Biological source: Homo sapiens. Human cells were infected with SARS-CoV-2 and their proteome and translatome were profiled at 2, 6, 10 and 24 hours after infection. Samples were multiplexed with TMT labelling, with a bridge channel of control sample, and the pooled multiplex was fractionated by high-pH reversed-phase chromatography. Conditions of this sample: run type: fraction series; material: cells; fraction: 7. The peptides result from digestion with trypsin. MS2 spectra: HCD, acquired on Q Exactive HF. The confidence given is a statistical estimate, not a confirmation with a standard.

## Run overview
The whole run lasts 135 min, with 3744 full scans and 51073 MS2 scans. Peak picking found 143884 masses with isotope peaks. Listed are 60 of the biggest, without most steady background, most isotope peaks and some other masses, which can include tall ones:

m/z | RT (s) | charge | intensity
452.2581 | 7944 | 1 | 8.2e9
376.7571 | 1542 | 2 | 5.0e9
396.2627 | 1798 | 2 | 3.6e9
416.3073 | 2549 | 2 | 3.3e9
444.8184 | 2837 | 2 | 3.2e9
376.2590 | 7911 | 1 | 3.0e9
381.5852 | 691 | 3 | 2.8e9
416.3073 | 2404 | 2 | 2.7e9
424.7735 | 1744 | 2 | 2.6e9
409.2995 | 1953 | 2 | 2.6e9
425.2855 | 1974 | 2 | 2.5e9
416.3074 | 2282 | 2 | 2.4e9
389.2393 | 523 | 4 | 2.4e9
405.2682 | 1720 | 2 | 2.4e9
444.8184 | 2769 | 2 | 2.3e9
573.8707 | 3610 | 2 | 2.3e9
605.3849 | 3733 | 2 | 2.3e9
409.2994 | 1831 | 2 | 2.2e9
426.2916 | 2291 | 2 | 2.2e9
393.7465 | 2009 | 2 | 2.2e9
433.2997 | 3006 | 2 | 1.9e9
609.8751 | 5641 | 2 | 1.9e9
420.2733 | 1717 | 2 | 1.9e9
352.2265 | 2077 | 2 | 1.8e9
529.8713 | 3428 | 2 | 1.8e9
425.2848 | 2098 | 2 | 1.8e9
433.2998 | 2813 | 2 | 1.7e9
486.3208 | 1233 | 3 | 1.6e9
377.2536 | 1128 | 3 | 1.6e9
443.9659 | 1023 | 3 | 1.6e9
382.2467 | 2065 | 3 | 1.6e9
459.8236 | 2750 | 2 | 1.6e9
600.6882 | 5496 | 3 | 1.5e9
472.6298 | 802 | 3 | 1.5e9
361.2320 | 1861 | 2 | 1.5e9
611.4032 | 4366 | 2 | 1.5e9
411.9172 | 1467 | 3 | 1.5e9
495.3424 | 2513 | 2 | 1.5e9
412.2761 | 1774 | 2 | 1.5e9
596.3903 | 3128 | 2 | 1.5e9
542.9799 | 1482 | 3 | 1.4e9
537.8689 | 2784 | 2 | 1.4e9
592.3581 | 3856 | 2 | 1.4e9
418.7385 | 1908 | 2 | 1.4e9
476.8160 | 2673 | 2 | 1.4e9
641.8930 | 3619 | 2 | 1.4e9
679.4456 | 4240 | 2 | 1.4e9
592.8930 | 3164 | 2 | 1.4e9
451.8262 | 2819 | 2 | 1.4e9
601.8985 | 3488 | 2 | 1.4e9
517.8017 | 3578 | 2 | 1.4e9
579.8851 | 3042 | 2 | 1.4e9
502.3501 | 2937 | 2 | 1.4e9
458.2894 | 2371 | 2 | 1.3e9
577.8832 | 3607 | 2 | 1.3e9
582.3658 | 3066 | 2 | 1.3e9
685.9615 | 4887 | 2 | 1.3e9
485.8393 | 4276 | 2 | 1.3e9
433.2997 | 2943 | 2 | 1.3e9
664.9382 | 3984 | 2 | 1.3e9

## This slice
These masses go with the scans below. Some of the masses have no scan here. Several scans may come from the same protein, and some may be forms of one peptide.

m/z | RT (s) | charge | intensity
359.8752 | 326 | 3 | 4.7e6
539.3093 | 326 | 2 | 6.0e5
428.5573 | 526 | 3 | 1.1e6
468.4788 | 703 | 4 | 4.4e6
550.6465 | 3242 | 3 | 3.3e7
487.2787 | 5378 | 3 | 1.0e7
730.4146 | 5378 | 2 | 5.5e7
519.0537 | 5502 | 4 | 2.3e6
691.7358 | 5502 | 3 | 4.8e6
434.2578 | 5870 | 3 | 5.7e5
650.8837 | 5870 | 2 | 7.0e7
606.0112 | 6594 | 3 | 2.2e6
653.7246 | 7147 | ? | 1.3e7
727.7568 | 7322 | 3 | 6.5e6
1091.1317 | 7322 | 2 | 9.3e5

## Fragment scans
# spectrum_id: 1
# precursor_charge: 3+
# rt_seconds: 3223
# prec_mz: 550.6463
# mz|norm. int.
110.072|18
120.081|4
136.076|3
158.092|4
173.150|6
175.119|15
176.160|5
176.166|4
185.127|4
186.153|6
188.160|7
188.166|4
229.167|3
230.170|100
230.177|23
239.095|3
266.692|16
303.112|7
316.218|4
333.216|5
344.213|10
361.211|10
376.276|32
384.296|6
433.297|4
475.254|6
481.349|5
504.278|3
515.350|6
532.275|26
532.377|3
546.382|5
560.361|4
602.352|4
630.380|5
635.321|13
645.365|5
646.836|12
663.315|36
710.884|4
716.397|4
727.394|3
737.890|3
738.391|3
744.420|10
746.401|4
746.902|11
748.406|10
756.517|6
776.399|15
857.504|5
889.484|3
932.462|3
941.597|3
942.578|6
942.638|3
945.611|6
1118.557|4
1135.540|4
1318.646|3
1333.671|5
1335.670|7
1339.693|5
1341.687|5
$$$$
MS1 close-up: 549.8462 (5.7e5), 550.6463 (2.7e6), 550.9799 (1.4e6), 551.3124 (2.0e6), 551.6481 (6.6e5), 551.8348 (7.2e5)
Peak annotations:
- y1 +K[+229.1629], 376.276
- y2 +R, 532.377
- y2^2, 266.692
- y9^2, 645.365
- b1 +[+229.1629]-M, 361.211
- b2 +N, 475.254
- b3 +G, 532.275
- b4 +M, 663.315
- b5 +L, 776.399
- b6 +L, 889.484
- b8 +ND, 1118.557
- y2-NH3, 515.350
- y3-NH3, 630.380
- y4-NH3, 744.420
- y5-NH3, 857.504
- a1, 333.216
- a3, 504.278
- a4, 635.321
- a5, 748.406
- internal NGM, 303.112
- whole tag, 230.170
Rank 1: [+229.1629]-MNGMLLNDRK[+229.1629]
Posterior probability: 0.99

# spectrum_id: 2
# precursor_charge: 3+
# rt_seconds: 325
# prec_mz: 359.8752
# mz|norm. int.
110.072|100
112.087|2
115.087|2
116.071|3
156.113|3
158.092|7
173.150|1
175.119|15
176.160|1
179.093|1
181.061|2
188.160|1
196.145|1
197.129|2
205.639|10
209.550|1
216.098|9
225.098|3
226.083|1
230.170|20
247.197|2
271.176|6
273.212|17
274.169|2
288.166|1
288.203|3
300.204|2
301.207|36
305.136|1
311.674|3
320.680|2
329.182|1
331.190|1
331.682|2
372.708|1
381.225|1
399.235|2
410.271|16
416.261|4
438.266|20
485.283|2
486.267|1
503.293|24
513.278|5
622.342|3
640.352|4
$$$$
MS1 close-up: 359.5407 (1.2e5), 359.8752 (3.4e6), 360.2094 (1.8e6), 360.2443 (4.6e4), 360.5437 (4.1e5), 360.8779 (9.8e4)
Peak annotations:
- y1 +R, 175.119
- y2 +L, 288.203
- y3 +Q, 416.261
- y4 +S, 503.293
- y5 +H, 640.352
- y5^2, 320.680
- b1 +[+229.1629]-A, 301.207
- b2 +H, 438.266
- b3^2 +H, 288.166
- b4^2 +S, 331.682
- y1-NH3, 158.092
- y2-NH3, 271.176
- y3-NH3, 399.235
- y4-H2O, 485.283
- y4-NH3, 486.267
- y5-H2O, 622.342
- y5-H2O^2, 311.674
- a1, 273.212
- a2, 410.271
- internal SQ, 216.098
- internal HS, 225.098
- internal SQL, 329.182
- imm H, 110.072
- imm R-NH3, 112.087
- whole tag, 230.170
Rank 1: [+229.1629]-AHHSQLR
Posterior probability: 0.99

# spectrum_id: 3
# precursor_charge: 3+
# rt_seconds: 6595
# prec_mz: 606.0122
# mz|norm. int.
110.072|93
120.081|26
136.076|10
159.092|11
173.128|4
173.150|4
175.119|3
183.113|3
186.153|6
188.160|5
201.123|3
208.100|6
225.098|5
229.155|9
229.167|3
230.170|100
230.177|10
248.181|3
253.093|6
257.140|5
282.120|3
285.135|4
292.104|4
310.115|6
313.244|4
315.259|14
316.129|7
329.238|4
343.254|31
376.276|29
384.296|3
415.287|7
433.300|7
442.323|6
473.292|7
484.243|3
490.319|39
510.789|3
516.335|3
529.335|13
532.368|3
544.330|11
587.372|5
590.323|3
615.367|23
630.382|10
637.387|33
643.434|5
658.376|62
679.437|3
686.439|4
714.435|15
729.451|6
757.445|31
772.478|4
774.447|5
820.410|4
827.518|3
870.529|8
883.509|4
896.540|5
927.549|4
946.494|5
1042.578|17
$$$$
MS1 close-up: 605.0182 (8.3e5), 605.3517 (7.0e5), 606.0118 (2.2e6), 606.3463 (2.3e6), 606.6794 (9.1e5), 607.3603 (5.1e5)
Peak annotations:
- y1 +K[+229.1629], 376.276
- y2 +N, 490.319
- y3 +F, 637.387
- y4 +H, 774.447
- y6 +GD, 946.494
- b1 +[+229.1629]-I, 343.254
- b2 +W, 529.335
- b3 +E, 658.376
- b4 +V, 757.445
- b5 +I, 870.529
- b6 +G, 927.549
- b7 +D, 1042.578
- b8^2 +H, 590.323
- y2-NH3, 473.292
- a1, 315.259
- a3, 630.382
- a4, 729.451
- internal DH-CO, 225.098
- internal DH, 253.093
- internal HF-CO, 257.140
- internal HF, 285.135
- internal GDH, 310.115
- internal WE, 316.129
- imm H, 110.072
- imm F, 120.081
- imm W, 159.092
- whole tag, 230.170
Rank 1: [+229.1629]-IWEVIGDHFNK[+229.1629]
Posterior probability: 0.99

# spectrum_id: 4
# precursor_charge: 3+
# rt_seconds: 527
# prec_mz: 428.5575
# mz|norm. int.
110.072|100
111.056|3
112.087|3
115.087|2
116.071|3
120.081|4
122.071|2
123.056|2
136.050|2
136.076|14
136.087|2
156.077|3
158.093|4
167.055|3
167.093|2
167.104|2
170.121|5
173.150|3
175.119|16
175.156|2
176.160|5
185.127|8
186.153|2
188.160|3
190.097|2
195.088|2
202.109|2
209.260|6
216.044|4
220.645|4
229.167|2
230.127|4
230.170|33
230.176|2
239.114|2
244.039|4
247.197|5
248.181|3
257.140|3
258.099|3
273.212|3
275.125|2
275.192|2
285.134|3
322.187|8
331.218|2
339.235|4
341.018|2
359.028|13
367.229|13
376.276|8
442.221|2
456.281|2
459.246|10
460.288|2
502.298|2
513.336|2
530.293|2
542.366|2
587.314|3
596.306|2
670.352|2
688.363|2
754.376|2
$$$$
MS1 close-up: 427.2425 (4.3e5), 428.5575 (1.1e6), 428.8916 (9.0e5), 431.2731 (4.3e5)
Peak annotations:
- y1 +R, 175.119
- y2 +F, 322.187
- y3 +H, 459.246
- y3^2, 230.127
- y4 +H, 596.306
- y6 +GT, 754.376
- b1 +[+229.1629]-H, 367.229
- b2 +Y, 530.293
- b3 +G, 587.314
- b4 +T, 688.363
- y1-NH3, 158.093
- y3-NH3, 442.221
- b4-H2O, 670.352
- a1, 339.235
- a2, 502.298
- internal TH, 239.114
- internal HF-CO, 257.140
- internal HH, 275.125
- internal HF, 285.134
- imm H, 110.072
- imm R-NH3, 112.087
- imm F, 120.081
- imm Y, 136.076
- whole tag, 230.170
Rank 1: [+229.1629]-HYGTHHFR
Posterior probability: 0.99

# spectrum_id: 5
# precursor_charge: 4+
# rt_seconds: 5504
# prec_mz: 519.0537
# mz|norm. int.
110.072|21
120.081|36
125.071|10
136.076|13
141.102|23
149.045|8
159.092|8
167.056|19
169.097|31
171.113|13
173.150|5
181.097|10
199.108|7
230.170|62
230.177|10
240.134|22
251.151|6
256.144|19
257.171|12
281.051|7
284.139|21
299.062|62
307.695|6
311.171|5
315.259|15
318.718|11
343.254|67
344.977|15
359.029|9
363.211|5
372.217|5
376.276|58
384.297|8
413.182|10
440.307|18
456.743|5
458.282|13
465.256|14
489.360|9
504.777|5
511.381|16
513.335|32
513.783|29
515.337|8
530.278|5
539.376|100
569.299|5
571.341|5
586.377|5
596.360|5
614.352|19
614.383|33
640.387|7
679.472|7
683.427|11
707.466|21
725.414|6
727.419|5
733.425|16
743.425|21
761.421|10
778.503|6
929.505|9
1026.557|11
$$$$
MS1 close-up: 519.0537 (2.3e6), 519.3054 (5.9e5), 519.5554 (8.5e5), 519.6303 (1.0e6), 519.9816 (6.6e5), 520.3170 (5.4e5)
Peak annotations:
- y1 +K[+229.1629], 376.276
- y2 +H, 513.335
- y2^2, 257.171
- y3 +T, 614.383
- y3^2, 307.695
- y4 +E, 743.425
- y4^2, 372.217
- y5 +W, 929.505
- y5^2, 465.256
- y6 +P, 1026.557
- y6^2, 513.783
- b1 +[+229.1629]-L, 343.254
- b2 +P, 440.307
- b3 +V, 539.376
- b5 +PA, 707.466
- b6 +A, 778.503
- y4-H2O, 725.414
- y4-H2O^2, 363.211
- y5-NH3^2, 456.743
- y6-H2O^2, 504.777
- a1, 315.259
- a3, 511.381
- a5, 679.472
- internal PA-CO, 141.102
- internal PA, 169.097
- internal PT-CO, 171.113
- internal PT-H2O, 181.097
- internal PT, 199.108
- internal PAA, 240.134
- internal PW-CO, 256.144
- internal PW, 284.139
- internal PAAA, 311.171
- internal PWE, 413.182
- imm H, 110.072
- imm W, 159.092
- whole tag, 230.170
Rank 1: [+229.1629]-LPVPAAAPTPWETHK[+229.1629]
Posterior probability: 0.99

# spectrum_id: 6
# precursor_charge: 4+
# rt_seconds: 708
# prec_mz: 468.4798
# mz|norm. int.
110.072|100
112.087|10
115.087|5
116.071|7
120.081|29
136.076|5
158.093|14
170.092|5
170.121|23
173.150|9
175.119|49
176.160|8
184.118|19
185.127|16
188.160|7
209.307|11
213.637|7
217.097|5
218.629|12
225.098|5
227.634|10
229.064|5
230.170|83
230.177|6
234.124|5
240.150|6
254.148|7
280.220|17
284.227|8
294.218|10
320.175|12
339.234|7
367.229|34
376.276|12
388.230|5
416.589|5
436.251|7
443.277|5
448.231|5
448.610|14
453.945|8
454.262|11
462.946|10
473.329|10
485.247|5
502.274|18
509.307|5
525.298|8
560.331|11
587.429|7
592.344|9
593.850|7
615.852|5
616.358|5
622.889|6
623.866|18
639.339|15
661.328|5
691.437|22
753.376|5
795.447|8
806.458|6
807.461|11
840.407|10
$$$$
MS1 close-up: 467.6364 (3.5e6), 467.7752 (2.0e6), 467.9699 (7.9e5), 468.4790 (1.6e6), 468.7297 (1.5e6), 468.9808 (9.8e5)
Peak annotations:
- y1 +R, 175.119
- y3 +NV, 388.230
- y4 +N, 502.274
- y6 +NH, 753.376
- y7 +S, 840.407
- b1 +[+229.1629]-H, 367.229
- b1^2, 184.118
- b2 +S, 454.262
- b2^2, 227.634
- b3 +A, 525.298
- b4 +N, 639.339
- b4^2, 320.175
- y1-NH3, 158.093
- y4-NH3, 485.247
- b2-H2O, 436.251
- b2-H2O^2, 218.629
- b3-H2O^2, 254.148
- a1, 339.234
- imm H, 110.072
- imm R-NH3, 112.087
- imm F, 120.081
- whole tag, 230.170
Rank 1: [+229.1629]-HSANMNFSNHNNVR
Posterior probability: 0.99

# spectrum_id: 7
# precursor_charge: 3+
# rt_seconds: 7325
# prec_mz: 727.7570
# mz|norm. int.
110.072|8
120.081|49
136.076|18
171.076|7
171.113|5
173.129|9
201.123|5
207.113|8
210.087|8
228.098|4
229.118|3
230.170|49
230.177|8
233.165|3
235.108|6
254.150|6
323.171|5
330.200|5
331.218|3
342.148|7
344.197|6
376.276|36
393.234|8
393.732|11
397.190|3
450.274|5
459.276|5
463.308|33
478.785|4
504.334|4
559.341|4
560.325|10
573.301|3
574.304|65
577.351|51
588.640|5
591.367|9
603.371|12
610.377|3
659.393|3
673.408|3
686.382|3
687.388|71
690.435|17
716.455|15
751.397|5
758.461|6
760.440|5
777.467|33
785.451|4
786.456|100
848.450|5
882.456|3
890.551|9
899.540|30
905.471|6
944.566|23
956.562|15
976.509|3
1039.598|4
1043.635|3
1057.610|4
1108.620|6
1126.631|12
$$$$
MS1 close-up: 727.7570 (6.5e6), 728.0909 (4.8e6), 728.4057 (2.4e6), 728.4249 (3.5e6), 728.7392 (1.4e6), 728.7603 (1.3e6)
Peak annotations:
- y1 +K[+229.1629], 376.276
- y2 +S, 463.308
- y3 +N, 577.351
- y4 +I, 690.435
- y5 +S, 777.467
- y6 +L, 890.551
- b1 +[+229.1629]-T, 331.218
- b2 +Q, 459.276
- b3 +D, 574.304
- b4 +I, 687.388
- b5 +V, 786.456
- b6 +L, 899.540
- b7 +G, 956.562
- b8 +T, 1057.610
- y3-H2O, 559.341
- y3-NH3, 560.325
- y4-NH3, 673.408
- y5-NH3, 760.440
- b8-H2O, 1039.598
- b9-H2O, 1126.631
- a4, 659.393
- a5, 758.461
- internal LG, 171.113
- internal LS-CO, 173.129
- internal LS, 201.123
- internal SF-CO, 207.113
- internal DI, 229.118
- internal SF, 235.108
- imm F, 120.081
- whole tag, 230.170
Rank 1: [+229.1629]-TQDIVLGTSFLSINSK[+229.1629]
Posterior probability: 0.99

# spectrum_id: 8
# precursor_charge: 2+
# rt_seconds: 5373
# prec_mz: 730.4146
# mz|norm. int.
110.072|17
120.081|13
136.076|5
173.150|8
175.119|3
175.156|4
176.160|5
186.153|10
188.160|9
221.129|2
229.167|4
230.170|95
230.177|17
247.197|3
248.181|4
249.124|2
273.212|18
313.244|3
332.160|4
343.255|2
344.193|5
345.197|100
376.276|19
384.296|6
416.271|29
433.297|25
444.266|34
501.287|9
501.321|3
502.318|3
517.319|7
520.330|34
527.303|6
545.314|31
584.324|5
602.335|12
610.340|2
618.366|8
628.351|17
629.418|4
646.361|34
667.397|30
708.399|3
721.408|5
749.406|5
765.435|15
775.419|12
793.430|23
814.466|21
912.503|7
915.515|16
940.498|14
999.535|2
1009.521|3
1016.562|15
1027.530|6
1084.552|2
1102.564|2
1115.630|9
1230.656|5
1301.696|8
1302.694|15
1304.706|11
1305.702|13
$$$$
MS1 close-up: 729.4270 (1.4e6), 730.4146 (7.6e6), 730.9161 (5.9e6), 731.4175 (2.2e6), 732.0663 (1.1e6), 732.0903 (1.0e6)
Peak annotations:
- y1 +K[+229.1629], 376.276
- y2 +G, 433.297
- y3 +S, 520.330
- y4 +F, 667.397
- y5 +F, 814.466
- y6 +T, 915.515
- y7 +T, 1016.562
- y8 +V, 1115.630
- b1 +[+229.1629]-D, 345.197
- b2 +V, 444.266
- b3 +T, 545.314
- b4 +T, 646.361
- b5 +F, 793.430
- b6 +F, 940.498
- b7 +S, 1027.530
- b8 +G, 1084.552
- y3-H2O, 502.318
- y7-NH3, 999.535
- b3-H2O, 527.303
- b4-H2O, 628.351
- b5-H2O, 775.419
- b7-H2O, 1009.521
- a2, 416.271
- a3, 517.319
- a4, 618.366
- a5, 765.435
- a6, 912.503
- parent-H2O^2, 721.408
- internal TF-CO, 221.129
- internal TF, 249.124
- imm F, 120.081
- whole tag, 230.170
Rank 1: [+229.1629]-DVTTFFSGK[+229.1629]
Posterior probability: 0.99

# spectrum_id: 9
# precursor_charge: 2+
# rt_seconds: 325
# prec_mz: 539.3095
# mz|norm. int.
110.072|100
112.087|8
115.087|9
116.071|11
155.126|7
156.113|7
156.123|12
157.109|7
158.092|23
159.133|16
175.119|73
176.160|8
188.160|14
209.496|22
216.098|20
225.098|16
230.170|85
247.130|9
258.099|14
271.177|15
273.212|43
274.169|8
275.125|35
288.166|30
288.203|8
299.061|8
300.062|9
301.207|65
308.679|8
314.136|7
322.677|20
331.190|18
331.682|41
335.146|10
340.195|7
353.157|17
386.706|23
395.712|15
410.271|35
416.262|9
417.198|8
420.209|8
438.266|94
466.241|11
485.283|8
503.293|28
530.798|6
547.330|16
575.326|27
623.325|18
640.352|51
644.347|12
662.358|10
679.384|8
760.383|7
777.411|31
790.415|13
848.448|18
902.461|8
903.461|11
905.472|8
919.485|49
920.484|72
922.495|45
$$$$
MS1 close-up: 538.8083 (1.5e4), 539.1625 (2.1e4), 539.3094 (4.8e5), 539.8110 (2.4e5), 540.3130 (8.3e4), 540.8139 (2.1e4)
The same neutral mass as scan 2, in a different charge state and at about the same time. The peaks in common include scan 2's b1, b2, b4^2, y1, y2, y3, y4 and y5.
Peak annotations:
- y1 +R, 175.119
- y2 +L, 288.203
- y3 +Q, 416.262
- y4 +S, 503.293
- y5 +H, 640.352
- y6 +H, 777.411
- b1 +[+229.1629]-A, 301.207
- b2 +H, 438.266
- b3 +H, 575.326
- b4 +S, 662.358
- b4^2, 331.682
- b5 +Q, 790.415
- b5^2, 395.712
- y1-H2O, 157.109
- y1-NH3, 158.092
- y2-NH3, 271.177
- y4-H2O, 485.283
- y5-NH3, 623.325
- y6-NH3, 760.383
- b4-H2O, 644.347
- b4-H2O^2, 322.677
- b5-H2O^2, 386.706
- a1, 273.212
- a2, 410.271
- a3, 547.330
- parent-NH3^2, 530.798
- internal SQ, 216.098
- internal HS, 225.098
- internal HH-CO, 247.130
- internal HH, 275.125
- internal HSQ-H2O, 335.146
- internal HSQ, 353.157
- internal HSQL, 466.241
- imm H, 110.072
- imm R-NH3, 112.087
- whole tag, 230.170
Rank 1: [+229.1629]-AHHSQLR
Posterior probability: 0.99

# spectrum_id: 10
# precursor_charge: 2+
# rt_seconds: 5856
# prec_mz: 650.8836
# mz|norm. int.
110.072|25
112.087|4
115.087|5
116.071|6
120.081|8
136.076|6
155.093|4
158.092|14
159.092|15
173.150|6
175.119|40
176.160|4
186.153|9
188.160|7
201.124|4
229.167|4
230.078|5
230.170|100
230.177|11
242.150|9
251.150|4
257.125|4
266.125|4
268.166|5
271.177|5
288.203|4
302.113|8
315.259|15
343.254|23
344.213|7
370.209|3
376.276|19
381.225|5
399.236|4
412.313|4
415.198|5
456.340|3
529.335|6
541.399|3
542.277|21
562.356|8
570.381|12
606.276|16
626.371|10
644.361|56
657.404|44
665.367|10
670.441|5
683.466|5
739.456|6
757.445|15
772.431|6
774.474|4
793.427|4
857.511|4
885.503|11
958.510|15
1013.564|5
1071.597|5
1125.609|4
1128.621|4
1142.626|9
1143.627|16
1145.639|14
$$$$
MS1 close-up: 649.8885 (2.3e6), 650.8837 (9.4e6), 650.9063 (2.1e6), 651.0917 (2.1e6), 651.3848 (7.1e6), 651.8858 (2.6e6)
Peak annotations:
- y1 +R, 175.119
- y2 +L, 288.203
- y5 +LQQ, 657.404
- y6 +D, 772.431
- y7 +W, 958.510
- b1 +[+229.1629]-L, 343.254
- b2 +W, 529.335
- b3 +D, 644.361
- b4 +L, 757.445
- b5 +Q, 885.503
- b6 +Q, 1013.564
- y1-NH3, 158.092
- y2-NH3, 271.177
- y3-NH3, 399.236
- a1, 315.259
- a5, 857.511
- internal LQQ, 370.209
- internal WDL, 415.198
- imm R-NH3, 112.087
- imm W, 159.092
- whole tag, 230.170
Rank 1: [+229.1629]-LWDLQQLR
Posterior probability: 0.99

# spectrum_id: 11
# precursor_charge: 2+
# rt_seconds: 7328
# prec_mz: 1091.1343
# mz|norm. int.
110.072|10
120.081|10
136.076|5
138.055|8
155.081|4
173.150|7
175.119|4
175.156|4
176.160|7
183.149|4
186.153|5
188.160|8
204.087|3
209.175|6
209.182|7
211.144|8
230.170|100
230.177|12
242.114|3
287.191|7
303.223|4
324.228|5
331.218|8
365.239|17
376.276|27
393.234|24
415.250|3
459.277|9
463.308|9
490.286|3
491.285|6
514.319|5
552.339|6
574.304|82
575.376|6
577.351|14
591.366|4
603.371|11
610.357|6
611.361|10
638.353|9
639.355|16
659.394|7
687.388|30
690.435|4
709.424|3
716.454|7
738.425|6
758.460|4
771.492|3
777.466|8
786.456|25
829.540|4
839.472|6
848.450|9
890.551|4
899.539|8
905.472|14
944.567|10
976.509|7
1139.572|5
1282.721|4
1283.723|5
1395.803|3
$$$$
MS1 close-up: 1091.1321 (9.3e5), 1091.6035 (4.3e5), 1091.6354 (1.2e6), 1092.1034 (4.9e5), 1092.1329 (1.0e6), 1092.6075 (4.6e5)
Same neutral mass as scan 7, at another charge and at about the same time. The peaks in common include scan 7's b5, b6, y1, y2, y3, y4, y5 and y6.
Peak annotations:
- y1 +K[+229.1629], 376.276
- y2 +S, 463.308
- y3 +N, 577.351
- y4 +I, 690.435
- y5 +S, 777.466
- y6 +L, 890.551
- y10, 1282.721
- y11 +L, 1395.803
- b1 +[+229.1629]-T, 331.218
- b2 +Q, 459.277
- b3 +D, 574.304
- b4 +I, 687.388
- b5 +V, 786.456
- b6 +L, 899.539
- a1, 303.223
- a4, 659.394
- a5, 758.460
- imm F, 120.081
- whole tag, 230.170
- y10 M+1, 1283.723
Rank 1: [+229.1629]-TQDIVLGTSFLSINSK[+229.1629]
Posterior probability: 0.99

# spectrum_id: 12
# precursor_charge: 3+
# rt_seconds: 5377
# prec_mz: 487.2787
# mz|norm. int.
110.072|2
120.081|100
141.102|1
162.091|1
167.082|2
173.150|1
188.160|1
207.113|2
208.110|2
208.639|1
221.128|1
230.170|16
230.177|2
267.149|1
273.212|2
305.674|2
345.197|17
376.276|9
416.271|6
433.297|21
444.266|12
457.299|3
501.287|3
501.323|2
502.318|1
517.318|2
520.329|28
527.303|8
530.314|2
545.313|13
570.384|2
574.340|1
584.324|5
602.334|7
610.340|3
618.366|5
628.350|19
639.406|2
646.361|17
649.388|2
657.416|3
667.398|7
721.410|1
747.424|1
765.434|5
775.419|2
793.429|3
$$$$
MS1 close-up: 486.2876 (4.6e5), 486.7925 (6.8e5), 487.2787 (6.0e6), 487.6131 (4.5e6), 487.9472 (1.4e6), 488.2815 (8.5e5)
The same neutral mass as scan 8, in a different charge state and at about the same time. Shared peaks include scan 8's b2, b3, b4, b5, y1, y2, y3 and y4.
Peak annotations:
- y1 +K[+229.1629], 376.276
- y2 +G, 433.297
- y3 +S, 520.329
- y4 +F, 667.398
- b1 +[+229.1629]-D, 345.197
- b2 +V, 444.266
- b3 +T, 545.313
- b4 +T, 646.361
- b5 +F, 793.429
- y2-NH3^2, 208.639
- y3-H2O, 502.318
- y4-H2O, 649.388
- b3-H2O, 527.303
- b4-H2O, 628.350
- b5-H2O, 775.419
- a2, 416.271
- a3, 517.318
- a4, 618.366
- a5, 765.434
- imm F, 120.081
- whole tag, 230.170
Rank 1: [+229.1629]-DVTTFFSGK[+229.1629]
Posterior probability: 0.99

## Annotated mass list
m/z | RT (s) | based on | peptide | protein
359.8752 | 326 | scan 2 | [+229.1629]-AHHSQLR | ARFGEF1
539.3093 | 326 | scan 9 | [+229.1629]-AHHSQLR | ARFGEF1
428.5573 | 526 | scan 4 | [+229.1629]-HYGTHHFR | TBL3
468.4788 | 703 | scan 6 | [+229.1629]-HSANMNFSNHNNVR | ERBIN
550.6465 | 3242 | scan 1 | [+229.1629]-MNGMLLNDRK[+229.1629] | PABPC1 (or a close relative)
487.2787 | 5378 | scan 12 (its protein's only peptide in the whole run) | [+229.1629]-DVTTFFSGK[+229.1629] | ARFGAP1 (rests on one peptide)
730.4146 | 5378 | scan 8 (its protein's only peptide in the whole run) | [+229.1629]-DVTTFFSGK[+229.1629] | ARFGAP1 (rests on one peptide)
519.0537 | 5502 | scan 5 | [+229.1629]-LPVPAAAPTPWETHK[+229.1629] | TBL3
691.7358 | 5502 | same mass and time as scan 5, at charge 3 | [+229.1629]-LPVPAAAPTPWETHK[+229.1629] | TBL3
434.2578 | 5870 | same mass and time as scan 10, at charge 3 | [+229.1629]-LWDLQQLR | IFI35
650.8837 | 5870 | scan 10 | [+229.1629]-LWDLQQLR | IFI35
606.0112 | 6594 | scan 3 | [+229.1629]-IWEVIGDHFNK[+229.1629] | ARFGEF1
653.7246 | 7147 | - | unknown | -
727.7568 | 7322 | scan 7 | [+229.1629]-TQDIVLGTSFLSINSK[+229.1629] | ERBIN
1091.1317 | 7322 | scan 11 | [+229.1629]-TQDIVLGTSFLSINSK[+229.1629] | ERBIN

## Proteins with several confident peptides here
- Scans 2, 3 and 9: 2 peptides of Brefeldin A-inhibited guanine nucleotide-exchange protein 1 (ARFGEF1, Q9Y6D6). These scans cover residues 28-34 and 1187-1197 of its 1849 residues.
- Scans 4 and 5: 2 peptides of Transducin beta-like protein 3 (TBL3, Q12788). These scans cover residues 141-148 and 790-804 of its 808 residues.
- Scans 6, 7 and 11: 2 peptides of Erbin (ERBIN, Q96RT1). These scans cover residues 786-801 and 1024-1037 of its 1412 residues.